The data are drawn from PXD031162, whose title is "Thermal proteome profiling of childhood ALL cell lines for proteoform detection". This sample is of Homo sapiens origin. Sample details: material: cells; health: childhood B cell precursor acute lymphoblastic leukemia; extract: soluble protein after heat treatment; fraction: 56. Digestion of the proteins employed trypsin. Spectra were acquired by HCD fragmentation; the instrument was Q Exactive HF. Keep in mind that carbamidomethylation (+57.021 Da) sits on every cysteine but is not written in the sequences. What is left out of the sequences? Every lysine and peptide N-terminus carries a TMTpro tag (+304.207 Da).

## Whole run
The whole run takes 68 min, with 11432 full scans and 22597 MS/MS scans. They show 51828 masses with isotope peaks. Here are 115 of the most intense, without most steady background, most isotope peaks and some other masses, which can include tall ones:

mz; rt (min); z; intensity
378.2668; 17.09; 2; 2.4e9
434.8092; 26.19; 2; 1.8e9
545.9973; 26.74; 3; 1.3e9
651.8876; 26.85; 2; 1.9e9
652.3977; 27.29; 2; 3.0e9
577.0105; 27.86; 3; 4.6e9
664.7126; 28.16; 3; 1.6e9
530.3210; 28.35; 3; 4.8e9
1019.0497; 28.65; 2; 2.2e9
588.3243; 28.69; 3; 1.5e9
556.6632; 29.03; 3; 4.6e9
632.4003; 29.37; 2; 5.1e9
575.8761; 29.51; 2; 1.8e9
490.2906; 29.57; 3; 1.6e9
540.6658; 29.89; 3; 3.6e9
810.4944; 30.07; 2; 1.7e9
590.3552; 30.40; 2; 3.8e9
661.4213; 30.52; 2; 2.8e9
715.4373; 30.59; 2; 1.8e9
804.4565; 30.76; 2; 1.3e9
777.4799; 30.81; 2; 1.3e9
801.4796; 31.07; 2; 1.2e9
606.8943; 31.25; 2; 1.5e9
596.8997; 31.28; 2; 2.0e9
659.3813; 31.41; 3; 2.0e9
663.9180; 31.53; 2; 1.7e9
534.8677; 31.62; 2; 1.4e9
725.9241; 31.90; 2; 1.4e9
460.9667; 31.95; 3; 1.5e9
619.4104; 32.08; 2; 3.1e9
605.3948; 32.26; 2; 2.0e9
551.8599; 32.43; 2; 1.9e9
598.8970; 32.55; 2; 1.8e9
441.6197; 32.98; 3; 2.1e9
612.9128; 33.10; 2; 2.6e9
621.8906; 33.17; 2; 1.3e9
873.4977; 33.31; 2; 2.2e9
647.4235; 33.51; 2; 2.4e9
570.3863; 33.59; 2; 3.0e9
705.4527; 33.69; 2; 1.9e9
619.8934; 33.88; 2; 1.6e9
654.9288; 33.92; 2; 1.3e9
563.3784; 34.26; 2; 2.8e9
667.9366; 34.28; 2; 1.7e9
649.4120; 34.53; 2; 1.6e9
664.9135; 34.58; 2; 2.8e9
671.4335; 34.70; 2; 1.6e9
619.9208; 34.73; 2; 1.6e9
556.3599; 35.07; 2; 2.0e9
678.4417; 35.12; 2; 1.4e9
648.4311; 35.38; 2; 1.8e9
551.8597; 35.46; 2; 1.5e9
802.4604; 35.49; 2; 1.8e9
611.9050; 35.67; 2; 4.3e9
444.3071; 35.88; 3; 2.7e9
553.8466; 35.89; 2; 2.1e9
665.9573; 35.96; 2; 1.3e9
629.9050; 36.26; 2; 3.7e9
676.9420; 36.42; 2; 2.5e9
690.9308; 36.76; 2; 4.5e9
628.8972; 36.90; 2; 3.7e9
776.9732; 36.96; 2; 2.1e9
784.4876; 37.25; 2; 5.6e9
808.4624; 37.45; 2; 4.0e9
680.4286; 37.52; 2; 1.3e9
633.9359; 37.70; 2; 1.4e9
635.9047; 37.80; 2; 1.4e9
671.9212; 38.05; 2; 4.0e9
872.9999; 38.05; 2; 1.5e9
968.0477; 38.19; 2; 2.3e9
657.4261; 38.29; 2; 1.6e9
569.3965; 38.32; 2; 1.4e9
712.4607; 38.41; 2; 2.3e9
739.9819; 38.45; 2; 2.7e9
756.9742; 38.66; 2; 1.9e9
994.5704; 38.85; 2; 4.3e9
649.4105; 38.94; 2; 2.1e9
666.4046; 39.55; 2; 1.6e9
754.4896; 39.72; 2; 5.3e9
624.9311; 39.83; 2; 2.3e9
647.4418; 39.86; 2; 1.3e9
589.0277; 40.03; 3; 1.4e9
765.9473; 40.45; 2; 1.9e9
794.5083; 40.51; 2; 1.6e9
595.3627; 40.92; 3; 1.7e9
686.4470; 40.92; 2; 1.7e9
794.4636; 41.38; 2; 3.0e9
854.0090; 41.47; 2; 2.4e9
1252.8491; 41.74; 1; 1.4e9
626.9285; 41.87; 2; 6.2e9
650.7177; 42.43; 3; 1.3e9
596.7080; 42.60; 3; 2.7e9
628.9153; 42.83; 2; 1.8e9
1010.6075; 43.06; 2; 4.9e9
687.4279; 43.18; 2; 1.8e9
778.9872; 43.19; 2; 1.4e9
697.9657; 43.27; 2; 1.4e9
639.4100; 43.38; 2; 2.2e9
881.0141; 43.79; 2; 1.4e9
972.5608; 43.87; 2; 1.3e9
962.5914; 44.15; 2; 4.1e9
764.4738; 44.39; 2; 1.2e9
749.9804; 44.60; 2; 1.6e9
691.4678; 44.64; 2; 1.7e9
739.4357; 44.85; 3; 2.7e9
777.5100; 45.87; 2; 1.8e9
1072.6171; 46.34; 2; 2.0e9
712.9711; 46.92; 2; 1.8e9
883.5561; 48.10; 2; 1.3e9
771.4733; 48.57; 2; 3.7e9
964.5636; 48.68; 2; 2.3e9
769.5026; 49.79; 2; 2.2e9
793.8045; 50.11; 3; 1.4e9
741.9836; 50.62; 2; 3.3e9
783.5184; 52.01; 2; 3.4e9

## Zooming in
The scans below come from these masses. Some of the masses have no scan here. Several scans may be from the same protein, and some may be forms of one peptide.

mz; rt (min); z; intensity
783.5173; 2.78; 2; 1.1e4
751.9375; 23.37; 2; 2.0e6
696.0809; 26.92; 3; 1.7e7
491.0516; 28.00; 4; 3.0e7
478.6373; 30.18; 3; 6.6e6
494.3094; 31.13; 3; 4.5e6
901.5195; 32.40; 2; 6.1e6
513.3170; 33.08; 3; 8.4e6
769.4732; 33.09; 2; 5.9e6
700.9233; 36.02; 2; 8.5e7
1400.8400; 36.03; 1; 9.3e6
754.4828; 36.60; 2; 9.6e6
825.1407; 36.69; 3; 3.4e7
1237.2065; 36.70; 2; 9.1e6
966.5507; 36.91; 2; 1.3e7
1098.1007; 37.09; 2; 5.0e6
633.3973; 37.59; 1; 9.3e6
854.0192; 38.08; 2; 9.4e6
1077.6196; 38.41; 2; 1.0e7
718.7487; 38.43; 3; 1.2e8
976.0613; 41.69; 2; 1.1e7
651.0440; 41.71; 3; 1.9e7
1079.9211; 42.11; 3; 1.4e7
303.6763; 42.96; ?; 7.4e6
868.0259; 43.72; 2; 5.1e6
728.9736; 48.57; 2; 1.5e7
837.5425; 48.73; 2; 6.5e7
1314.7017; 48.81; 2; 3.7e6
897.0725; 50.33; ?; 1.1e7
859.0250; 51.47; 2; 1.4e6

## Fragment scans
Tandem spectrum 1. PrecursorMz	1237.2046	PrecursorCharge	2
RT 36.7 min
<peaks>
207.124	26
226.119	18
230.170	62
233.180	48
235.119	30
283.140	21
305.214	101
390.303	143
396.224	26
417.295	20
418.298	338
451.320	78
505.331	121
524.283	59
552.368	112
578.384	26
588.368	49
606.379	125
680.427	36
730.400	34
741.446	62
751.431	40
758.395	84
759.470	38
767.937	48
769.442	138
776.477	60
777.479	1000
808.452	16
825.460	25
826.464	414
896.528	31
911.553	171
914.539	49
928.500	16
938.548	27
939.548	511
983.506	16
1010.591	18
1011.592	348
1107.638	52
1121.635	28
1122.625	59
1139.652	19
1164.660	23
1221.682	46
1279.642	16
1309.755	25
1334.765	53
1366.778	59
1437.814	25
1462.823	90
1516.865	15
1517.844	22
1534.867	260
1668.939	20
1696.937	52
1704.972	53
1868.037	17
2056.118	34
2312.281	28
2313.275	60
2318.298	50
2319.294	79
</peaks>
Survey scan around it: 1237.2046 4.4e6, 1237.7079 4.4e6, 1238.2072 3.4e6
Annotation: [(207.124, "int. PH-28"), (226.119, "int. QP"), (235.119, "int. PH"), (283.140, "int. PAGG"), (305.214, "tag ion"), (390.303, "a(1)"), (396.224, "int. GIQP"), (418.298, "b(1)"), (451.320, "y(1)"), (505.331, "b(2)"), (524.283, "int. PAGGIQ"), (552.368, "y(2)"), (578.384, "a(3)"), (588.368, "b(3)-18"), (606.379, "b(3)"), (680.427, "y(3)"), (741.446, "a(4)"), (751.431, "b(4)-18"), (759.470, "y(4)-18"), (767.937, "y(12)(2+)"), (769.442, "b(4)"), (777.479, "y(4)"), (808.452, "b(5)-18"), (826.464, "b(5)"), (896.528, "y(5)-18"), (911.553, "a(6)"), (914.539, "y(5)"), (939.548, "b(6)"), (1011.592, "y(6)"), (1107.638, "b(8)"), (1121.635, "y(7)-18"), (1122.625, "y(7)-17"), (1139.652, "y(7)"), (1164.660, "b(9)"), (1221.682, "b(10)"), (1309.755, "y(9)"), (1334.765, "b(11)"), (1366.778, "y(10)"), (1437.814, "y(11)"), (1462.823, "b(12)"), (1516.865, "y(12)-18"), (1517.844, "y(12)-17"), (1534.867, "y(12)"), (1668.939, "a(14)"), (1696.937, "b(14)"), (1704.972, "y(14)"), (1868.037, "y(15)"), (2056.118, "y(17)")]
Sequence: ISTYGLPAGGIQPHPQTK
Confidence: high, 99%
From: CD2-associated protein (CD2AP, Q9Y5K6)

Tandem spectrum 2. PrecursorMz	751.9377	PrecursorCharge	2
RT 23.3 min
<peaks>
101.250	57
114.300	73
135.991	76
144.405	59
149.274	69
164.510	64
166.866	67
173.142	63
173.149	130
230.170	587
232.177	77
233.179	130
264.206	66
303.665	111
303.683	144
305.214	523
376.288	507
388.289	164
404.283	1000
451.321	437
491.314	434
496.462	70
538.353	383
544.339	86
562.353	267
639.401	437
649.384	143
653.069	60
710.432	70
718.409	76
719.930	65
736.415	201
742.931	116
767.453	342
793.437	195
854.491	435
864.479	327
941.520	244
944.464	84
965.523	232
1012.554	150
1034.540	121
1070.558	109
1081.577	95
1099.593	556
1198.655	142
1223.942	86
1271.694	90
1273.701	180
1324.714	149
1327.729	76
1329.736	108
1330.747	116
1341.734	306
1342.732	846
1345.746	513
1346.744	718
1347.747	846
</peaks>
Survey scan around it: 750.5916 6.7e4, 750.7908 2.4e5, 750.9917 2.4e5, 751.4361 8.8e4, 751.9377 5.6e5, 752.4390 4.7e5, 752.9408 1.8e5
Annotation: [(305.214, "tag ion"), (376.288, "a(1)"), (404.283, "b(1)"), (451.321, "y(1)"), (491.314, "b(2)"), (538.353, "y(2)"), (544.339, "b(3)-18"), (562.353, "b(3)"), (639.401, "y(3)"), (649.384, "b(4)"), (710.432, "y(4)"), (718.409, "b(5)-18"), (736.415, "b(5)"), (742.931, "precursor-18(2+)"), (767.453, "y(5)"), (793.437, "b(6)"), (854.491, "y(6)"), (864.479, "b(7)"), (941.520, "y(7)"), (965.523, "b(8)"), (1012.554, "y(8)"), (1034.540, "b(9)-18"), (1081.577, "y(9)-18"), (1099.593, "y(9)")]
Sequence: VSASSGATSK
Confidence: high, 99%
From: Isoform 5 of Calpastatin (CAST, P20810-5)

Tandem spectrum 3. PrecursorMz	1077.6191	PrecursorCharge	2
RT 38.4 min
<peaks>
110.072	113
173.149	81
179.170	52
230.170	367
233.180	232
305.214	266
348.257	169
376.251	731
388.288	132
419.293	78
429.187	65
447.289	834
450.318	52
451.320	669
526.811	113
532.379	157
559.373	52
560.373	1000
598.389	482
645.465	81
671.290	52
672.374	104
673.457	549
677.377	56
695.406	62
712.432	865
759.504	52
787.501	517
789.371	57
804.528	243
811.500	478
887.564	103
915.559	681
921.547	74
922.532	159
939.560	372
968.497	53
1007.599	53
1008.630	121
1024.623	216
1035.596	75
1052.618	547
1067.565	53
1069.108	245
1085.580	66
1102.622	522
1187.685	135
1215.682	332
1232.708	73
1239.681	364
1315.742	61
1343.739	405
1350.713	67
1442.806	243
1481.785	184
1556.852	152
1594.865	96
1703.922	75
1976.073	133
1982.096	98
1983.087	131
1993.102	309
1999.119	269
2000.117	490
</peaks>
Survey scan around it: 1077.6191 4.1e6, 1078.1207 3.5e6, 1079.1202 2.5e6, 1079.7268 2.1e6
Annotation: [(110.072, "imm H"), (305.214, "tag ion"), (348.257, "a(1)"), (376.251, "b(1)"), (419.293, "a(2)"), (429.187, "int. QHY"), (447.289, "b(2)"), (451.320, "y(1)"), (526.811, "b(7)(2+)"), (532.379, "a(3)"), (560.373, "b(3)"), (598.389, "y(2)"), (645.465, "a(4)"), (672.374, "b(9)(2+)"), (673.457, "b(4)"), (695.406, "y(3)-17"), (712.432, "y(3)"), (759.504, "a(5)"), (787.501, "b(5)"), (811.500, "y(4)"), (887.564, "a(6)"), (915.559, "b(6)"), (922.532, "y(5)-17"), (939.560, "y(5)"), (1024.623, "a(7)"), (1035.596, "b(7)-17"), (1052.618, "b(7)"), (1069.108, "precursor-17(2+)"), (1102.622, "y(6)"), (1187.685, "a(8)"), (1215.682, "b(8)"), (1239.681, "y(7)"), (1315.742, "a(9)"), (1343.739, "b(9)"), (1350.713, "y(8)-17"), (1442.806, "b(10)"), (1481.785, "y(9)"), (1556.852, "b(11)"), (1594.865, "y(10)"), (1703.922, "b(12)")]
Sequence: AALLNQHYQVNFK
Confidence: high, 99%
From: Bifunctional glutamate/proline--tRNA ligase (EPRS1, P07814)

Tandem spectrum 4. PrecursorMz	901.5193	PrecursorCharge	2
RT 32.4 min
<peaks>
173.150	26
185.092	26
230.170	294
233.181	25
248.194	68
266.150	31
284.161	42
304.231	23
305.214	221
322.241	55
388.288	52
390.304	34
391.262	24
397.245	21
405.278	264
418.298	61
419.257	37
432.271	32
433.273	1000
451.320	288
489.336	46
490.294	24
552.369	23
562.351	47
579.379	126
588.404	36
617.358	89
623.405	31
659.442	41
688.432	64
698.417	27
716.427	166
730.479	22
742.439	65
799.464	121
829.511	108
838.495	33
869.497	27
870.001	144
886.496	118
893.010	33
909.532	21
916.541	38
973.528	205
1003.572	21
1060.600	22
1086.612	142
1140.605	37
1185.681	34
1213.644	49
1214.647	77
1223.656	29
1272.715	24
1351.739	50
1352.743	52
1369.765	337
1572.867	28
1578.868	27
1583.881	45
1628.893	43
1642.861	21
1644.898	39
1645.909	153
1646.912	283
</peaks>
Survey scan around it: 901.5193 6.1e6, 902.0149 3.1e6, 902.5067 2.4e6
Annotation: [(185.092, "int. PS"), (266.150, "int. PSV-18"), (284.161, "int. PSV"), (305.214, "tag ion"), (397.245, "int. PSVL"), (405.278, "a(1)"), (433.273, "b(1)"), (451.320, "y(1)"), (562.351, "y(2)-17"), (579.379, "y(2)"), (617.358, "b(3)"), (688.432, "a(4)"), (698.417, "b(4)-18"), (716.427, "b(4)"), (742.439, "y(3)"), (799.464, "y(4)"), (829.511, "b(5)"), (886.496, "y(5)"), (893.010, "precursor-17(2+)"), (916.541, "b(6)"), (973.528, "y(6)"), (1003.572, "b(7)"), (1060.600, "b(8)"), (1086.612, "y(7)"), (1185.681, "y(8)"), (1223.656, "b(9)"), (1272.715, "y(9)"), (1352.743, "y(10)-17"), (1369.765, "y(10)")]
Sequence: QPSVLSSGYQK
Confidence: high, 99%
From: Torsin-1A-interacting protein 1 (TOR1AIP1, Q5JTV8)

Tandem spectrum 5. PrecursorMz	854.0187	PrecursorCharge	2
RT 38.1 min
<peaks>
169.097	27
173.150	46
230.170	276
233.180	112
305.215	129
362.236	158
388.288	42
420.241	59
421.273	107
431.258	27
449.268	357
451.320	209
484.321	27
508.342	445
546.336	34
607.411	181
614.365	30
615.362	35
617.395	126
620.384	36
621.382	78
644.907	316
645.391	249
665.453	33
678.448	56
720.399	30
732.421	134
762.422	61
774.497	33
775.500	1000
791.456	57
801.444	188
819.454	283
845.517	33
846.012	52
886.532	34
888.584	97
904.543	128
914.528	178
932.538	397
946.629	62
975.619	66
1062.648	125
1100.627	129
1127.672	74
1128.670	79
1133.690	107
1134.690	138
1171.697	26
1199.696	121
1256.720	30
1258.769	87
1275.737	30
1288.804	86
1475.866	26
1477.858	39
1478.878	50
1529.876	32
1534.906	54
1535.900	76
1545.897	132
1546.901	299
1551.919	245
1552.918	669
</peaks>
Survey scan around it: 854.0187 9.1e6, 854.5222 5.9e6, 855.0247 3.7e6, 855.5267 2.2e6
Annotation: [(169.097, "int. PA"), (305.215, "tag ion"), (362.236, "b(1)"), (421.273, "a(2)"), (431.258, "b(2)-18"), (449.268, "b(2)"), (451.320, "y(1)"), (508.342, "y(2)"), (607.411, "y(3)"), (617.395, "a(4)"), (645.391, "b(4)"), (678.448, "y(4)"), (732.421, "b(5)"), (775.500, "y(5)"), (791.456, "a(6)"), (801.444, "b(6)-18"), (819.454, "b(6)"), (888.584, "y(6)"), (904.543, "a(7)"), (914.528, "b(7)-18"), (932.538, "b(7)"), (975.619, "y(7)"), (1062.648, "y(8)"), (1100.627, "b(9)"), (1171.697, "a(10)"), (1199.696, "b(10)"), (1256.720, "b(11)"), (1258.769, "y(10)")]
Sequence: GSPVSSLPAVGK
Confidence: high, 99%
From: AT-rich interactive domain-containing protein 1B (ARID1B, Q8NFD5)

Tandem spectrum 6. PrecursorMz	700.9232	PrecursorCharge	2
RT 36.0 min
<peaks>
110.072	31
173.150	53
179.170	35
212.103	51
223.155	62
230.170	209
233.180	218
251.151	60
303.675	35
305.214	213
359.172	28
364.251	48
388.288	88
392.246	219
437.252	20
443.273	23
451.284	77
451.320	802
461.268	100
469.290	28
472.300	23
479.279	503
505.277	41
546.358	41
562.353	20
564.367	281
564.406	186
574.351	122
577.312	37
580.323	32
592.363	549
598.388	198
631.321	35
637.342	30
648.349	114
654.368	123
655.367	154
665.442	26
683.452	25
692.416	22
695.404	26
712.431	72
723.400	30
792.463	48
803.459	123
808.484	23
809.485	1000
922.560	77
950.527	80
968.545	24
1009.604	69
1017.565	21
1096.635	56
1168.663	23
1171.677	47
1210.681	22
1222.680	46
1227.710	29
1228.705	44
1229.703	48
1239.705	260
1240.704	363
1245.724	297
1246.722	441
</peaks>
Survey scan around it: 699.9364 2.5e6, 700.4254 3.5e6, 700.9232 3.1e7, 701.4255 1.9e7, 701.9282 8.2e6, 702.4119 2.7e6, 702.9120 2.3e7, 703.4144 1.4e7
Annotation: [(212.103, "int. PN"), (305.214, "tag ion"), (359.172, "int. PNF"), (364.251, "a(1)"), (392.246, "b(1)"), (451.284, "a(2)"), (451.320, "y(1)"), (461.268, "b(2)-18"), (479.279, "b(2)"), (564.367, "a(3)"), (574.351, "b(3)-18"), (592.363, "b(3)"), (598.388, "y(2)"), (692.416, "precursor-17(2+)"), (695.404, "y(3)-17"), (712.431, "y(3)"), (792.463, "y(4)-17"), (803.459, "b(5)"), (809.485, "y(4)"), (922.560, "y(5)"), (950.527, "b(6)"), (1009.604, "y(6)")]
Sequence: SSLPNFK
Confidence: high, 99%
From: Sorting nexin-6 (SNX6, Q9UNH7)

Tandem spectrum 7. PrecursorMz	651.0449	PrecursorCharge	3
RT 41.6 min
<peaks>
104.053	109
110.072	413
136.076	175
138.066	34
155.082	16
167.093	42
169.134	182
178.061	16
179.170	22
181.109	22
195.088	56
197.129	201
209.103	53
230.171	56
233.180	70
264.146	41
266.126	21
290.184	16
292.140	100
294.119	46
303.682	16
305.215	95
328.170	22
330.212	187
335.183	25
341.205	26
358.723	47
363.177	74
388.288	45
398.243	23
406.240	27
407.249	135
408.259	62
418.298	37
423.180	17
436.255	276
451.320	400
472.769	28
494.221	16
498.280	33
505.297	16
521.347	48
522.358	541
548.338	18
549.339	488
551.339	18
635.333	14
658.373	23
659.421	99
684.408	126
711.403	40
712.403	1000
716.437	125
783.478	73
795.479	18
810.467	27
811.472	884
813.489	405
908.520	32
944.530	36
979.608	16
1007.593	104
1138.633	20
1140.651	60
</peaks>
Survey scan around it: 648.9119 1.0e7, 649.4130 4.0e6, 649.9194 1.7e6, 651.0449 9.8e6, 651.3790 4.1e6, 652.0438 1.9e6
Annotation: [(104.053, "imm M"), (110.072, "imm H"), (136.076, "imm Y"), (155.082, "int. PG"), (167.093, "int. GH-28"), (169.134, "int. VP-28"), (181.109, "int. HA-28"), (195.088, "int. GH"), (197.129, "int. VP"), (209.103, "int. HA"), (266.126, "int. GHA"), (292.140, "int. PGH"), (305.215, "tag ion"), (328.170, "int. PVM"), (330.212, "y(3)(2+)"), (358.723, "y(4)(2+)"), (363.177, "int. PGHA"), (407.249, "y(5)(2+)"), (408.259, "a(1)"), (423.180, "int. MPGH"), (436.255, "b(1)"), (451.320, "y(1)"), (472.769, "y(6)(2+)"), (521.347, "a(2)"), (522.358, "y(2)"), (549.339, "b(2)"), (659.421, "y(3)"), (684.408, "a(3)"), (712.403, "b(3)"), (716.437, "y(4)"), (783.478, "a(4)"), (811.472, "b(4)"), (813.489, "y(5)"), (908.520, "b(5)"), (944.530, "y(6)"), (1007.593, "b(6)"), (1138.633, "b(7)"), (1140.651, "y(8)")]
Sequence: MLYVPVMPGHAK
Confidence: high, 99%
From: Ubiquitin-like modifier-activating enzyme 6 (UBA6, A0AVT1)

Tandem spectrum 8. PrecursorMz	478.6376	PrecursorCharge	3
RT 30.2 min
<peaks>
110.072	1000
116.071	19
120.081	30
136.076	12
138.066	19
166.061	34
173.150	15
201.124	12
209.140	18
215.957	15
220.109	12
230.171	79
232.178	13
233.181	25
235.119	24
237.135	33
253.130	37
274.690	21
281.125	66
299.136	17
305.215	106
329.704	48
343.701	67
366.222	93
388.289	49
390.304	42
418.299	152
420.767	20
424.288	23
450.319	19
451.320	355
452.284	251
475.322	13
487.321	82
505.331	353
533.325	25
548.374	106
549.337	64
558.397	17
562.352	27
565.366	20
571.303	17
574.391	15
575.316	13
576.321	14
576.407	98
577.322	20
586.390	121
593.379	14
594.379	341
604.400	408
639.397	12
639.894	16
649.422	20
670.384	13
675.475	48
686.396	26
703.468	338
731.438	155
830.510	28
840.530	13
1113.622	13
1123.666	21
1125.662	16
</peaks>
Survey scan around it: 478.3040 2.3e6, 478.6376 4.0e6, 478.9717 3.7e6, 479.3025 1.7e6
Annotation: [(110.072, "imm H"), (209.140, "int. VH-28"), (237.135, "int. VH"), (253.130, "int. HE[Methyl]-28"), (281.125, "int. HE[Methyl]"), (305.215, "tag ion"), (366.222, "y(3)(2+)"), (390.304, "a(1)"), (418.299, "b(1)"), (420.767, "b(5)(2+)"), (451.320, "y(1)"), (487.321, "b(2)-18"), (505.331, "b(2)"), (576.407, "a(3)"), (586.390, "b(3)-18"), (594.379, "y(2)"), (604.400, "b(3)"), (675.475, "a(4)"), (703.468, "b(4)"), (731.438, "y(3)"), (830.510, "y(4)"), (840.530, "b(5)")]
Sequence: LSVVHE[Methyl]K
Confidence: fairly high, 90%
From: Isoform 5 of Calpastatin (CAST, P20810-5) (or a close relative)

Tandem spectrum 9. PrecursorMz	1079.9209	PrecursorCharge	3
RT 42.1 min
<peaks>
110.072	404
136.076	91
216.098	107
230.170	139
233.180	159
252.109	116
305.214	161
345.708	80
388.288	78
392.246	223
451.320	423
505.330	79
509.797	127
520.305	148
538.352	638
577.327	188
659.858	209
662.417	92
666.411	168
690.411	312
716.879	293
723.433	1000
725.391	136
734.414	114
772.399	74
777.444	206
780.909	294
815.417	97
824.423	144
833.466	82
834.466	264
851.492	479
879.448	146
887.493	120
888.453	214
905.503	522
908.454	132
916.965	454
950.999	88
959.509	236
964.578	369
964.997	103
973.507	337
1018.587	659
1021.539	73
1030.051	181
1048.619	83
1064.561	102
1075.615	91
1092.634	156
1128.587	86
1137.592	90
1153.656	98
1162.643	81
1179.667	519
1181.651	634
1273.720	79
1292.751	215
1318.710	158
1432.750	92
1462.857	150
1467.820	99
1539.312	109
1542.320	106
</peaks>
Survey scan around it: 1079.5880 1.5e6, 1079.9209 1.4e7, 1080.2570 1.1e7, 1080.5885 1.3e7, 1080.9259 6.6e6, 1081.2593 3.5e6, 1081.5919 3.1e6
Annotation: [(110.072, "imm H"), (136.076, "imm Y"), (216.098, "int. SQ"), (252.109, "int. HN"), (305.214, "tag ion"), (392.246, "b(1)"), (451.320, "y(1)"), (520.305, "b(2)"), (538.352, "y(2)"), (577.327, "b(3)"), (659.858, "b(9)(2+)"), (662.417, "a(4)"), (666.411, "y(3)"), (690.411, "b(4)"), (716.879, "b(10)(2+)"), (723.433, "y(4)"), (772.399, "b(11)-17(2+)"), (777.444, "b(5)"), (780.909, "b(11)(2+)"), (815.417, "b(12)-18(2+)"), (824.423, "b(12)(2+)"), (834.466, "y(5)-17"), (851.492, "y(5)"), (879.448, "b(13)-18(2+)"), (887.493, "b(6)-18"), (888.453, "b(13)(2+)"), (905.503, "b(6)"), (908.454, "b(14)-17(2+)"), (916.965, "b(14)(2+)"), (964.578, "y(6)"), (964.997, "b(15)-17(2+)"), (973.507, "b(15)(2+)"), (1018.587, "b(7)"), (1021.539, "b(16)-17(2+)"), (1030.051, "b(16)(2+)"), (1064.561, "b(17)-18(2+)"), (1075.615, "y(7)-17"), (1092.634, "y(7)"), (1128.587, "b(18)-18(2+)"), (1137.592, "b(18)(2+)"), (1153.656, "a(8)"), (1162.643, "y(8)-17"), (1179.667, "y(8)"), (1181.651, "b(8)"), (1292.751, "y(9)"), (1318.710, "b(9)"), (1432.750, "b(10)"), (1462.857, "y(11)")]
Sequence: SQGLSQLYHNQSQGLLSQLQGQSK
Confidence: high, 99%
From: Eukaryotic translation initiation factor 4 gamma 2 (EIF4G2, P78344)

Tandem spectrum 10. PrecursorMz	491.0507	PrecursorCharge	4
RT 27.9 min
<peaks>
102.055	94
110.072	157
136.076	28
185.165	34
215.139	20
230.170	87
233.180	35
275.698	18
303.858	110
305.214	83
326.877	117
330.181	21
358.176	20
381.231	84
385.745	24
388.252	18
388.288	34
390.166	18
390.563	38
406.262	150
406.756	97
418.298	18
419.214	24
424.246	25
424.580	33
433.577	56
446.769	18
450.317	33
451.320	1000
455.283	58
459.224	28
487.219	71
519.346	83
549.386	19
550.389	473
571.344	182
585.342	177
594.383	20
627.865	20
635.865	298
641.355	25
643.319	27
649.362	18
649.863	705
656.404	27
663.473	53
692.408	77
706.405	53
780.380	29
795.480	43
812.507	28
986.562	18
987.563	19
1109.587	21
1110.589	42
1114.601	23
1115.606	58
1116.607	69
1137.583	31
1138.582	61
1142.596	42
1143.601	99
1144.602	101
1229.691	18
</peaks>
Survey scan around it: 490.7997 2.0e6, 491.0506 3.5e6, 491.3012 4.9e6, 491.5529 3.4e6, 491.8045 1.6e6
Annotation: [(102.055, "imm E"), (110.072, "imm H"), (136.076, "imm Y"), (275.698, "y(2)(2+)"), (303.858, "b(5)(3+)"), (305.214, "tag ion"), (358.176, "int. PPY"), (388.252, "y(4)-17(2+)"), (390.166, "int. PYE"), (390.563, "b(7)(3+)"), (406.262, "b(1)"), (406.756, "b(4)(2+)"), (433.577, "b(8)(3+)"), (446.769, "b(5)-17(2+)"), (451.320, "y(1)"), (455.283, "b(5)(2+)"), (487.219, "int. PPYE"), (519.346, "b(2)"), (550.389, "y(2)"), (585.342, "b(7)(2+)"), (641.355, "b(8)-17(2+)"), (649.863, "b(8)(2+)"), (656.404, "b(3)"), (663.473, "y(3)"), (706.405, "b(9)(2+)"), (795.480, "b(4)-17"), (812.507, "b(4)")]
Sequence: TIHRPPYEIVK
Confidence: high, 99%
From: Myotubularin-related protein 12 (MTMR12, Q9C0I1)

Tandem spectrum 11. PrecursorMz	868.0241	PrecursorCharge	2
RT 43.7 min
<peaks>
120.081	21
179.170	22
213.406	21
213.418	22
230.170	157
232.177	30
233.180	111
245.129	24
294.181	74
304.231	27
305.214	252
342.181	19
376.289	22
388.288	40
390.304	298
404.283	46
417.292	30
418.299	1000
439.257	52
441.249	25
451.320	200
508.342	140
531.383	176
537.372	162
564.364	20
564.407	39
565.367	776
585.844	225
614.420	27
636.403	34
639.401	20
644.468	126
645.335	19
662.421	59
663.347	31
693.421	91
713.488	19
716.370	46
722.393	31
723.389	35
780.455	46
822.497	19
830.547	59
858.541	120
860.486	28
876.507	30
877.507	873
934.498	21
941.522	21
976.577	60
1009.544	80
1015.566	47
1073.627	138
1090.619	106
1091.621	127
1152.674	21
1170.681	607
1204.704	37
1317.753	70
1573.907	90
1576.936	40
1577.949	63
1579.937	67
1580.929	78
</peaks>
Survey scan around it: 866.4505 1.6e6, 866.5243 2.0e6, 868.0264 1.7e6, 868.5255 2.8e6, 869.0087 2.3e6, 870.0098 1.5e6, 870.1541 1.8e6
Annotation: [(120.081, "imm F"), (245.129, "int. FP"), (294.181, "int. PPV"), (305.214, "tag ion"), (342.181, "int. FPP"), (390.304, "a(1)"), (418.299, "b(1)"), (439.257, "y(6)(2+)"), (441.249, "int. FPPV"), (451.320, "y(1)"), (508.342, "y(2)"), (537.372, "a(2)"), (565.367, "b(2)"), (585.844, "y(9)(2+)"), (636.403, "y(3)"), (662.421, "b(3)"), (693.421, "y(4)"), (780.455, "y(5)"), (830.547, "a(5)"), (858.541, "b(5)"), (860.486, "y(6)-17"), (877.507, "y(6)"), (976.577, "y(7)"), (1073.627, "y(8)"), (1152.674, "y(9)-18"), (1170.681, "y(9)"), (1317.753, "y(10)")]
Sequence: LFPPVPSGQGK
Confidence: high, 99%
From: Glutamate-rich protein 1 (ERICH1, Q86X53)

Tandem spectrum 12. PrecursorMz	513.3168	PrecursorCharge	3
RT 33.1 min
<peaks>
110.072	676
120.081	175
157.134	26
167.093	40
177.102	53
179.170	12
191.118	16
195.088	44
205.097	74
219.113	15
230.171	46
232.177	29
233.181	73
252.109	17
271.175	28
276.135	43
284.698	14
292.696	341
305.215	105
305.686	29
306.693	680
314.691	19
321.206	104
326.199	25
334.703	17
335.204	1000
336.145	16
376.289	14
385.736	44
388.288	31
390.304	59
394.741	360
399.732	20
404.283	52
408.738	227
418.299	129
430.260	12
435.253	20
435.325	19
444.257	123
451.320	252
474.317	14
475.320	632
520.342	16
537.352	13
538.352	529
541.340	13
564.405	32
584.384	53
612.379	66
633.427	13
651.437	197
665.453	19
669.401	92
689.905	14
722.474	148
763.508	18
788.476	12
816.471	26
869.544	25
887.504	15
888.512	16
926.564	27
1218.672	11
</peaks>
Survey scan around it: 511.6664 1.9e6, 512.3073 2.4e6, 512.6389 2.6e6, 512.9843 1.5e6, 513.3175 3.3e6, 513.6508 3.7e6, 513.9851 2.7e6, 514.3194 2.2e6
Annotation: [(110.072, "imm H"), (120.081, "imm F"), (167.093, "int. GH-28"), (177.102, "int. GF-28"), (191.118, "int. FA-28"), (195.088, "int. GH"), (205.097, "int. GF"), (219.113, "int. FA"), (252.109, "int. GHG"), (276.135, "int. GFA"), (305.215, "tag ion"), (306.693, "b(3)(2+)"), (326.199, "b(4)-18(2+)"), (335.204, "b(4)(2+)"), (390.304, "a(1)"), (399.732, "b(5)-18(2+)"), (408.738, "b(5)(2+)"), (418.299, "b(1)"), (435.253, "b(6)-18(2+)"), (444.257, "b(6)(2+)"), (451.320, "y(1)"), (475.320, "b(2)"), (520.342, "y(2)-18"), (538.352, "y(2)"), (584.384, "a(3)"), (612.379, "b(3)"), (633.427, "y(3)-18"), (651.437, "y(3)"), (669.401, "b(4)"), (722.474, "y(4)"), (788.476, "a(5)"), (816.471, "b(5)"), (869.544, "y(5)"), (887.504, "b(6)"), (888.512, "b(6) iso1"), (926.564, "y(6)")]
Sequence: IGHGFALSK
Confidence: high, 99%
From: Adenosine deaminase 2 (ADA2, Q9NZK5)

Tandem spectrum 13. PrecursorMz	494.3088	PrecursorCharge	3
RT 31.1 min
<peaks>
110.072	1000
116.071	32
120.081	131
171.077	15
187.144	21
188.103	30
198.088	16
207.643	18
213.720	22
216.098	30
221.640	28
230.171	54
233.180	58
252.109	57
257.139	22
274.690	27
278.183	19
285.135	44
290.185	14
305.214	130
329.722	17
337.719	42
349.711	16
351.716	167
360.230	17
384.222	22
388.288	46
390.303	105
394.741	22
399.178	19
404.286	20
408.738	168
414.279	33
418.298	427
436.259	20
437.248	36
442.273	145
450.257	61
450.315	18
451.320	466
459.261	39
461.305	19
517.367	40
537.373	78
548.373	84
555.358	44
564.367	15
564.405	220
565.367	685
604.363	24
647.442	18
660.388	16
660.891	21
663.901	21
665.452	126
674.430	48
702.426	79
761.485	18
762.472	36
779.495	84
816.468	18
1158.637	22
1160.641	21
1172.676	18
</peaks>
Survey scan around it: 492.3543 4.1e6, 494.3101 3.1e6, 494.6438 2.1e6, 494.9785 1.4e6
Annotation: [(110.072, "imm H"), (120.081, "imm F"), (188.103, "int. NT-28"), (198.088, "int. NT-18"), (216.098, "int. NT"), (252.109, "int. HN"), (257.139, "int. FH-28"), (285.135, "int. FH"), (305.214, "tag ion"), (351.716, "b(3)(2+)"), (390.303, "a(1)"), (399.178, "int. FHN"), (408.738, "b(4)(2+)"), (418.298, "b(1)"), (450.257, "b(5)-18(2+)"), (451.320, "y(1)"), (459.261, "b(5)(2+)"), (537.373, "a(2)"), (564.405, "y(2)"), (565.367, "b(2)"), (647.442, "y(3)-18"), (665.452, "y(3)"), (674.430, "a(3)"), (702.426, "b(3)"), (761.485, "y(4)-18"), (762.472, "y(4)-17"), (779.495, "y(4)"), (816.468, "b(4)")]
Sequence: IFHNTLK
Confidence: high, 99%
From: Protein unc-13 homolog D (UNC13D, Q70J99)

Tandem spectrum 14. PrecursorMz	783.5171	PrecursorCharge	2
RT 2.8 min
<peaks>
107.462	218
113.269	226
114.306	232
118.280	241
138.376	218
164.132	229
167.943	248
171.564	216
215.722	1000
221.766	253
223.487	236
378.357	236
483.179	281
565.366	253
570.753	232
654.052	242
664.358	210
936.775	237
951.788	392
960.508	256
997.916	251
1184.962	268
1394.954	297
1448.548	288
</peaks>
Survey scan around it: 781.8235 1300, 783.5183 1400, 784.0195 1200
Annotation: nothing assigned
Sequence: none found

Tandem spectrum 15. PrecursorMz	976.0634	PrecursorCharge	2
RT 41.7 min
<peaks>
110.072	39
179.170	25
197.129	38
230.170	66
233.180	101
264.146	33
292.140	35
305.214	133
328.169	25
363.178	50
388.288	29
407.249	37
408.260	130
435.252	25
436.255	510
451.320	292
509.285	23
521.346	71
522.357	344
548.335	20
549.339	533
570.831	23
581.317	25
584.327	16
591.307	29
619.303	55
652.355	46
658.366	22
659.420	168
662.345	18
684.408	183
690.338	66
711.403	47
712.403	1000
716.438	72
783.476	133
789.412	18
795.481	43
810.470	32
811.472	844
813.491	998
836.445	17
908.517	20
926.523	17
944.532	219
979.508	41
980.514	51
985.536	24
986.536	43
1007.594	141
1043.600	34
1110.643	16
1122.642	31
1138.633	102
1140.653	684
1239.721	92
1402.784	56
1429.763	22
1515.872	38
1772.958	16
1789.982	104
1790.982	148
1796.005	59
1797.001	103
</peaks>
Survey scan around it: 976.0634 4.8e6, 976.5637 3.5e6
The same neutral mass as scan 7, in a different charge state and at about the same time. Shared peaks include that scan's b(7), y(1), y(2), y(3), y(4), y(5), y(6) and y(8).
Annotation: [(110.072, "imm H"), (197.129, "int. VP"), (292.140, "int. PGH"), (305.214, "tag ion"), (328.169, "int. PVM"), (363.178, "int. PGHA"), (408.260, "a(1)"), (436.255, "b(1)"), (451.320, "y(1)"), (521.346, "a(2)"), (522.357, "y(2)"), (549.339, "b(2)"), (570.831, "y(8)(2+)"), (619.303, "int. PVMPGH"), (659.420, "y(3)"), (684.408, "a(3)"), (712.403, "b(3)"), (716.438, "y(4)"), (783.476, "a(4)"), (811.472, "b(4)"), (813.491, "y(5)"), (908.517, "b(5)"), (944.532, "y(6)"), (1007.594, "b(6)"), (1043.600, "y(7)"), (1110.643, "a(7)"), (1138.633, "b(7)"), (1140.653, "y(8)"), (1239.721, "y(9)"), (1402.784, "y(10)"), (1429.763, "b(10)"), (1515.872, "y(11)")]
Sequence: MLYVPVMPGHAK
Confidence: high, 99%
From: Ubiquitin-like modifier-activating enzyme 6 (UBA6, A0AVT1)

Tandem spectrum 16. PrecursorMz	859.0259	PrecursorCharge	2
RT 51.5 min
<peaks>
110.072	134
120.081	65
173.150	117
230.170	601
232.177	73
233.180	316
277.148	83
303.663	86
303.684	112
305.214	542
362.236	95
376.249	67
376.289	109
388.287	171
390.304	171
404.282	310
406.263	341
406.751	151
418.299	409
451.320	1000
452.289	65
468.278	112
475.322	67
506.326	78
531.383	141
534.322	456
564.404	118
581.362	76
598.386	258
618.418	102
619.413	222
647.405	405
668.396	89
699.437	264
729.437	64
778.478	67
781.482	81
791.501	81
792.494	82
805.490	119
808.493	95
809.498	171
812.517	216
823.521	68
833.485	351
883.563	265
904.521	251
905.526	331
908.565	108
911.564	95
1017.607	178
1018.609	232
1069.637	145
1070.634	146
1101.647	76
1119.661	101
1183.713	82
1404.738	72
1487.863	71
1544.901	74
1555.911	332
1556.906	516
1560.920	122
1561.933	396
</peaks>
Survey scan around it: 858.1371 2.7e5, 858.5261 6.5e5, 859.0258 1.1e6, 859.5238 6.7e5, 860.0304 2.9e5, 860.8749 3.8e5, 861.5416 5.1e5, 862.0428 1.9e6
Annotation: [(120.081, "imm F"), (305.214, "tag ion"), (406.263, "b(1)"), (451.320, "y(1)"), (506.326, "a(2)"), (534.322, "b(2)"), (581.362, "y(2)-17"), (598.386, "y(2)"), (619.413, "a(3)"), (647.405, "b(3)"), (699.437, "y(3)"), (805.490, "a(4)"), (812.517, "y(4)"), (833.485, "b(4)"), (883.563, "y(5)"), (904.521, "b(5)"), (905.526, "b(5) iso1"), (1017.607, "b(6)"), (1018.609, "b(6) iso1"), (1069.637, "y(6)"), (1070.634, "y(6) iso1")]
Sequence: TQLWALTFK isolated at M+1
Confidence: high, 99%
From: Mediator of RNA polymerase II transcription subunit 23 (MED23, Q9ULK4)

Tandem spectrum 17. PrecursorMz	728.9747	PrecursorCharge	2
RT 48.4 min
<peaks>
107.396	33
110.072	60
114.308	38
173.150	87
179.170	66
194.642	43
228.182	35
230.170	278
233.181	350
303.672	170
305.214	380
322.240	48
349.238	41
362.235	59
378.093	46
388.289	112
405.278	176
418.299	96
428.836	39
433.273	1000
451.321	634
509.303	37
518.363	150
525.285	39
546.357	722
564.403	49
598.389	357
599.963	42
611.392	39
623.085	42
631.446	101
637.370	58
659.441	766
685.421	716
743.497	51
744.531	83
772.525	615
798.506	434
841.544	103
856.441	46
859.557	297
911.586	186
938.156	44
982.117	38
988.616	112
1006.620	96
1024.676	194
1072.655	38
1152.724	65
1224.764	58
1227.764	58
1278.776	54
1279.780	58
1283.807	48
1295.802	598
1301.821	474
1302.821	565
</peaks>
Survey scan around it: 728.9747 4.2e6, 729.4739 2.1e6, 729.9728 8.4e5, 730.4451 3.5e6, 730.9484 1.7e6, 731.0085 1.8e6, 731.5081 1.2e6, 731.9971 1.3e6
Annotation: [(305.214, "tag ion"), (405.278, "a(1)"), (433.273, "b(1)"), (451.321, "y(1)"), (518.363, "a(2)"), (546.357, "b(2)"), (598.389, "y(2)"), (631.446, "a(3)"), (659.441, "b(3)"), (685.421, "y(3)"), (744.531, "a(4)"), (772.525, "b(4)"), (798.506, "y(4)"), (841.544, "b(5)-18"), (859.557, "b(5)"), (911.586, "y(5)"), (988.616, "b(6)-18"), (1006.620, "b(6)"), (1024.676, "y(6)")]
Sequence: QLLLSFK
Confidence: low, 60%
Also possible: QILLSFK [low, 40%]
From: Eukaryotic translation initiation factor 4 gamma 2 (EIF4G2, P78344) (or a close relative)

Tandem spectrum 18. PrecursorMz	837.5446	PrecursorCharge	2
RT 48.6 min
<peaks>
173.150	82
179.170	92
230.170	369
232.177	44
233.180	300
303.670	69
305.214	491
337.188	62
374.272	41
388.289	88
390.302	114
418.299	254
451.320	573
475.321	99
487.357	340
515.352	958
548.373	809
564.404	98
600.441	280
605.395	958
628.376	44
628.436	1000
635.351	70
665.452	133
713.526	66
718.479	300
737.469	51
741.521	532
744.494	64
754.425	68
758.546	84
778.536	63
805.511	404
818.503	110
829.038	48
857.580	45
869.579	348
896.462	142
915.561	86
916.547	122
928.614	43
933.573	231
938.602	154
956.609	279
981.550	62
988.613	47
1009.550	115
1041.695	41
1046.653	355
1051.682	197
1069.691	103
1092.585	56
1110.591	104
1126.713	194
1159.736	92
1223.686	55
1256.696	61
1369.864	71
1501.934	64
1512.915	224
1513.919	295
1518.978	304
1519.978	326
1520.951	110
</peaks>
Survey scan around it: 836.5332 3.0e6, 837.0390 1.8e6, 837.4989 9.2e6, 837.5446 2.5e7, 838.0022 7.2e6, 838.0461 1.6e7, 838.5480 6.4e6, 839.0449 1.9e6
Annotation: [(305.214, "tag ion"), (374.272, "a(1)"), (451.320, "y(1)"), (487.357, "a(2)"), (515.352, "b(2)"), (548.373, "y(2)"), (600.441, "a(3)"), (605.395, "y(3)"), (628.436, "b(3)"), (713.526, "a(4)"), (718.479, "y(4)"), (741.521, "b(4)"), (805.511, "y(5)"), (829.038, "precursor-17(2+)"), (869.579, "b(5)"), (915.561, "y(6)-18"), (916.547, "y(6)-17"), (928.614, "a(6)"), (933.573, "y(6)"), (938.602, "b(6)-18"), (956.609, "b(6)"), (1041.695, "a(7)"), (1046.653, "y(7)"), (1051.682, "b(7)-18"), (1069.691, "b(7)"), (1126.713, "b(8)"), (1159.736, "y(8)")]
Sequence: PLILQSLGPK
Confidence: high, 99%
From: CD2-associated protein (CD2AP, Q9Y5K6)

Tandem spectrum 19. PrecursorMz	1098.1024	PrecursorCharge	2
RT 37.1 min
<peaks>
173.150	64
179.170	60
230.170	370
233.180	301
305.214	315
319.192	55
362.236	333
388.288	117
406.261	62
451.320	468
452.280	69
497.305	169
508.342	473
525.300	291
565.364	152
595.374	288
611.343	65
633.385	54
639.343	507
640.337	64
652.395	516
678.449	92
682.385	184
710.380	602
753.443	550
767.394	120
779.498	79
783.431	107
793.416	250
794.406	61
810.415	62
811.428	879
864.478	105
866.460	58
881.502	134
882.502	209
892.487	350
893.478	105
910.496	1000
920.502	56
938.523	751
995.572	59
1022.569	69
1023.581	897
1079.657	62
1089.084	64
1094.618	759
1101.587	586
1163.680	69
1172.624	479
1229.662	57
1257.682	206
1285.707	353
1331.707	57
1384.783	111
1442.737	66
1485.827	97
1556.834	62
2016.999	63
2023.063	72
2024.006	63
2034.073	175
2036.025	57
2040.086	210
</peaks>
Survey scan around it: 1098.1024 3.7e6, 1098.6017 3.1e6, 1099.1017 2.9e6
Annotation: [(305.214, "tag ion"), (362.236, "b(1)"), (451.320, "y(1)"), (497.305, "a(2)"), (508.342, "y(2)"), (525.300, "b(2)"), (595.374, "y(3)"), (611.343, "a(3)"), (639.343, "b(3)"), (652.395, "y(4)"), (682.385, "a(4)"), (710.380, "b(4)"), (753.443, "y(5)"), (783.431, "a(5)"), (793.416, "b(5)-18"), (794.406, "b(5)-17"), (811.428, "b(5)"), (864.478, "y(6)-17"), (881.502, "y(6)"), (882.502, "a(6)"), (892.487, "b(6)-18"), (910.496, "b(6)"), (938.523, "y(7)"), (1023.581, "b(7)"), (1094.618, "b(8)"), (1101.587, "y(8)"), (1172.624, "y(9)"), (1257.682, "b(9)"), (1285.707, "y(10)"), (1384.783, "y(11)"), (1485.827, "y(12)")]
Sequence: GYNATVLAYGQTGSGK
Confidence: high, 99%
From: Chromosome-associated kinesin KIF4A (KIF4A, O95239) (or a close relative)

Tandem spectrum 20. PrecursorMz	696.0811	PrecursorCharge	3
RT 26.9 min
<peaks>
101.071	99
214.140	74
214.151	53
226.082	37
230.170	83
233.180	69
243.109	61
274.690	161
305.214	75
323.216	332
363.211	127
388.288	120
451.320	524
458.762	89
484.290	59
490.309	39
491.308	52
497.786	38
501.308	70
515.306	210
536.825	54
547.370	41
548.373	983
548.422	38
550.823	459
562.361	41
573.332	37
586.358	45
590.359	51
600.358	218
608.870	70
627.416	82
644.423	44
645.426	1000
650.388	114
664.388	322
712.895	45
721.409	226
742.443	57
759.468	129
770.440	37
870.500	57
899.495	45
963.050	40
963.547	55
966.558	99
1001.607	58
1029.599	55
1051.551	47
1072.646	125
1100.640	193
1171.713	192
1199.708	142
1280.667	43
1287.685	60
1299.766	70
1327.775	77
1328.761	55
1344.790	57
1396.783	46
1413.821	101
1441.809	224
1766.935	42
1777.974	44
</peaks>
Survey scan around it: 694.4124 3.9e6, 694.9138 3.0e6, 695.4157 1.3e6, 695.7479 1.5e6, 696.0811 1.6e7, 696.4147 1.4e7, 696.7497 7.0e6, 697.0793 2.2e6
Annotation: [(101.071, "imm Q"), (243.109, "int. QN"), (274.690, "y(2)(2+)"), (305.214, "tag ion"), (323.216, "y(3)(2+)"), (451.320, "y(1)"), (458.762, "b(5)(2+)"), (515.306, "b(6)(2+)"), (548.373, "y(2)"), (550.823, "b(7)(2+)"), (562.361, "a(2)"), (573.332, "b(2)-17"), (590.359, "b(2)"), (600.358, "b(8)(2+)"), (627.416, "y(3)-18"), (645.426, "y(3)"), (664.388, "b(9)(2+)"), (712.895, "b(10)-17(2+)"), (721.409, "b(10)(2+)"), (742.443, "y(4)-17"), (759.468, "y(4)"), (870.500, "y(5)-17"), (899.495, "b(5)-17"), (1001.607, "a(6)"), (1029.599, "b(6)"), (1072.646, "a(7)"), (1100.640, "b(7)"), (1171.713, "a(8)"), (1199.708, "b(8)"), (1299.766, "a(9)"), (1327.775, "b(9)"), (1413.821, "a(10)"), (1441.809, "b(10)")]
Sequence: REPQTLAVQNPPK
Confidence: high, 99%
From: Glutamate-rich protein 1 (ERICH1, Q86X53)

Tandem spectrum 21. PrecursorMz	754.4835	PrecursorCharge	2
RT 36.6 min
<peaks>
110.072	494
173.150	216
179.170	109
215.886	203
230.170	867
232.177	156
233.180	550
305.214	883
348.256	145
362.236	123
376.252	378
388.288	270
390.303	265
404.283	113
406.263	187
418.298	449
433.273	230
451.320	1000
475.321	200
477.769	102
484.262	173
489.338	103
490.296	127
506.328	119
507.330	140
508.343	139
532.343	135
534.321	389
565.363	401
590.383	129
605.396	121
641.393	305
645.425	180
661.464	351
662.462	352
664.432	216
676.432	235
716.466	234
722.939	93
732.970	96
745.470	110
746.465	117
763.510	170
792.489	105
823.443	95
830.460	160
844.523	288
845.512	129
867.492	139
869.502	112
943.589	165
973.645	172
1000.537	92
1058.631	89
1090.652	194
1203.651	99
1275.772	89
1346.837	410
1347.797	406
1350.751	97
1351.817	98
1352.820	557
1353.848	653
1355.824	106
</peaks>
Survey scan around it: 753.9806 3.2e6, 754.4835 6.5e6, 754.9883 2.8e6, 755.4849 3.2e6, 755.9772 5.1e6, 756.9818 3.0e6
Annotation: [(305.214, "tag ion"), (390.303, "a(1)"), (418.298, "b(1)"), (451.320, "y(1)"), (475.321, "b(2)"), (532.343, "b(3)"), (565.363, "y(2)"), (645.425, "b(4)"), (664.432, "y(3)"), (716.466, "b(5)"), (745.470, "precursor-18(2+)"), (792.489, "y(4)"), (844.523, "b(6)"), (943.589, "b(7)"), (1090.652, "y(8)")]
Sequence: IGGLAQVNK
Confidence: fairly high, 90%
From: AT-rich interactive domain-containing protein 1B (ARID1B, Q8NFD5)

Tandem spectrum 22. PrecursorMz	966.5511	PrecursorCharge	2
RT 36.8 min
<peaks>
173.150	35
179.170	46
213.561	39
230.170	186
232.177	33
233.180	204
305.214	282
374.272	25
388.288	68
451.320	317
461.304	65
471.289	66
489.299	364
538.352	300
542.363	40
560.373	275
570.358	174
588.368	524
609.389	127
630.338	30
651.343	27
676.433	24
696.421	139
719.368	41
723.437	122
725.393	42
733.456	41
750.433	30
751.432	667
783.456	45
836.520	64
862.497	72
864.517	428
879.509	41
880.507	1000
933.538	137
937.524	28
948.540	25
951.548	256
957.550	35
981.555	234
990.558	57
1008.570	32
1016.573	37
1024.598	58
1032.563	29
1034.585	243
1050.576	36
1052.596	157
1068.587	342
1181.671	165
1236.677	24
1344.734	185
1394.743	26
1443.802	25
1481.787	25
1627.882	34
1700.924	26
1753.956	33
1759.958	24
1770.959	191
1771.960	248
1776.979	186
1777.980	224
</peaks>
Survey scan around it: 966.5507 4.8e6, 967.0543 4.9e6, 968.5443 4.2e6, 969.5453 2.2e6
Annotation: [(305.214, "tag ion"), (374.272, "a(1)"), (451.320, "y(1)"), (461.304, "a(2)"), (471.289, "b(2)-18"), (489.299, "b(2)"), (538.352, "y(2)"), (560.373, "a(3)"), (570.358, "b(3)-18"), (588.368, "b(3)"), (609.389, "y(3)"), (696.421, "y(4)"), (723.437, "a(4)"), (751.432, "b(4)"), (783.456, "y(5)"), (836.520, "a(5)"), (862.497, "y(6)-18"), (864.517, "b(5)"), (880.507, "y(6)"), (933.538, "b(6)-18"), (951.548, "b(6)"), (957.550, "precursor-18(2+)"), (981.555, "y(7)"), (1024.598, "a(7)"), (1034.585, "b(7)-18"), (1050.576, "y(8)-18"), (1052.596, "b(7)"), (1068.587, "y(8)"), (1181.671, "y(9)"), (1236.677, "b(9)"), (1344.734, "y(10)"), (1394.743, "b(11)"), (1443.802, "y(11)"), (1481.787, "b(12)")]
Sequence: PSVYLSTPSSASK
Confidence: high, 99%
From: CD2-associated protein (CD2AP, Q9Y5K6)

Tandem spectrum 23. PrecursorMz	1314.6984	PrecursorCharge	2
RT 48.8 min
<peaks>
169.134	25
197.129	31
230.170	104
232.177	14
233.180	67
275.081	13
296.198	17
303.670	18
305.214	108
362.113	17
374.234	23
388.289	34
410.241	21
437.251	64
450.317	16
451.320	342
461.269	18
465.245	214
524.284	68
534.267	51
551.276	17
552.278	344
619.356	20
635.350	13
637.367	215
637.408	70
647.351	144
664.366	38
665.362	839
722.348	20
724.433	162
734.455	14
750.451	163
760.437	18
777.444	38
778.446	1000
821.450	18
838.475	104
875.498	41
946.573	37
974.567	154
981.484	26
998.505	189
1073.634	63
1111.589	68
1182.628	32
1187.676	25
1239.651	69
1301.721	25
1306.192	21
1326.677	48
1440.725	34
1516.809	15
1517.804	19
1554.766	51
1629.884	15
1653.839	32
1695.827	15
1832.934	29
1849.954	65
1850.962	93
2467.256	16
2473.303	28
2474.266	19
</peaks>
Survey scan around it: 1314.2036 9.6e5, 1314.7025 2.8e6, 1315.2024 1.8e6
Annotation: [(169.134, "int. PV-28"), (197.129, "int. PV"), (275.081, "int. CN"), (296.198, "int. PVV"), (305.214, "tag ion"), (362.113, "int. CNS"), (410.241, "int. PVVN"), (437.251, "a(1)"), (451.320, "y(1)"), (465.245, "b(1)"), (524.284, "a(2)"), (534.267, "b(2)-18"), (552.278, "b(2)"), (637.367, "a(3)"), (647.351, "b(3)-18"), (665.362, "b(3)"), (724.433, "y(3)"), (750.451, "a(4)"), (760.437, "b(4)-18"), (778.446, "b(4)"), (821.450, "y(4)-17"), (838.475, "y(4)"), (875.498, "b(5)"), (946.573, "a(6)"), (974.567, "b(6)"), (981.484, "y(5)-17"), (998.505, "y(5)"), (1073.634, "b(7)"), (1111.589, "y(6)"), (1182.628, "y(7)"), (1187.676, "b(8)"), (1239.651, "y(8)"), (1301.721, "b(9)"), (1326.677, "y(9)"), (1440.725, "y(10)"), (1516.809, "b(12)"), (1517.804, "b(12) iso1"), (1554.766, "y(11)"), (1629.884, "b(13)"), (1653.839, "y(12)"), (1832.934, "y(14)-17"), (1849.954, "y(14)"), (1850.962, "y(14) iso1")]
Sequence: CSLLPVVNNSGAICNSWK isolated at M+1
Confidence: high, 99%
From: Mediator of RNA polymerase II transcription subunit 23 (MED23, Q9ULK4)

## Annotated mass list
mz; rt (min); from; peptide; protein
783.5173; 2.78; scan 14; unknown; -
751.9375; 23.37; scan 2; VSASSGATSK; CAST
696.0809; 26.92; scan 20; REPQTLAVQNPPK; ERICH1
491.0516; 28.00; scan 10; TIHRPPYEIVK; MTMR12
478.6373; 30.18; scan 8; LSVVHE[Methyl]K; CAST (or a close relative)
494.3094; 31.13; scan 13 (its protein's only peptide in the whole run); IFHNTLK; UNC13D (rests on one peptide)
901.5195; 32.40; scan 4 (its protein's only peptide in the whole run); QPSVLSSGYQK; TOR1AIP1 (rests on one peptide)
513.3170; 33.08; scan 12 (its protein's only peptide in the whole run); IGHGFALSK; ADA2 (rests on one peptide)
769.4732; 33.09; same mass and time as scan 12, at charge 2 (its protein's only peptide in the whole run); IGHGFALSK; ADA2 (rests on one peptide)
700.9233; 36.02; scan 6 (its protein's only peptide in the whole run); SSLPNFK; SNX6 (rests on one peptide)
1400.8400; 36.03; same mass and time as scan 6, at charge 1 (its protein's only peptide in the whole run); SSLPNFK; SNX6 (rests on one peptide)
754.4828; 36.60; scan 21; IGGLAQVNK; ARID1B
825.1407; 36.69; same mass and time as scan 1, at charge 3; ISTYGLPAGGIQPHPQTK; CD2AP
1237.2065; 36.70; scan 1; ISTYGLPAGGIQPHPQTK; CD2AP
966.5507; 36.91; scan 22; PSVYLSTPSSASK; CD2AP
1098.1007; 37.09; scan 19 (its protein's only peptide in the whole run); GYNATVLAYGQTGSGK; KIF4A (or a close relative) (rests on one peptide)
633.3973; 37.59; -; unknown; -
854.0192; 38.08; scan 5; GSPVSSLPAVGK; ARID1B
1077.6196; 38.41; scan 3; AALLNQHYQVNFK; EPRS1
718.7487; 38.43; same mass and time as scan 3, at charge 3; AALLNQHYQVNFK; EPRS1
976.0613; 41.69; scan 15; MLYVPVMPGHAK; UBA6
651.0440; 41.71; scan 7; MLYVPVMPGHAK; UBA6
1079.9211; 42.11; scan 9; SQGLSQLYHNQSQGLLSQLQGQSK; EIF4G2
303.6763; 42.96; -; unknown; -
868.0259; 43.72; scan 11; LFPPVPSGQGK; ERICH1
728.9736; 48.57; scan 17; QLLLSFK (I or L uncertain); EIF4G2 (or a close relative)
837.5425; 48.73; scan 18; PLILQSLGPK; CD2AP
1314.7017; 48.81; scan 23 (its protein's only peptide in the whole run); CSLLPVVNNSGAICNSWK isolated at M+1; MED23 (rests on one peptide)
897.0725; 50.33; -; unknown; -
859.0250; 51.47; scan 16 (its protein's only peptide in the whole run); TQLWALTFK isolated at M+1; MED23 (rests on one peptide)

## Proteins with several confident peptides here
- Scans 1, 18 and 22: 3 peptides of CD2-associated protein (CD2AP, Q9Y5K6). These scans cover residues 85-102, 244-253 and 545-557 of its 639 residues.
- Scans 2 and 8: 2 peptides of Isoform 5 of Calpastatin (CAST, P20810-5). These scans cover residues 71-80 and 105-111 of its 756 residues. 1 of the peptides could also come from a close relative.
- Scans 5 and 21: 2 peptides of AT-rich interactive domain-containing protein 1B (ARID1B, Q8NFD5). These scans cover residues 1154-1165 and 1180-1188 of its 2319 residues.
- Scans 9 and 17: 2 peptides of Eukaryotic translation initiation factor 4 gamma 2 (EIF4G2, P78344). These scans cover residues 432-455 and 807-813 of its 907 residues. 1 of the peptides could also come from a close relative.
- Scans 11 and 20: 2 peptides of Glutamate-rich protein 1 (ERICH1, Q86X53). These scans cover residues 17-40 of its 443 residues.
- Scans 16 and 23: 2 peptides of Mediator of RNA polymerase II transcription subunit 23 (MED23, Q9ULK4). These scans cover residues 112-120 and 225-242 of its 1368 residues.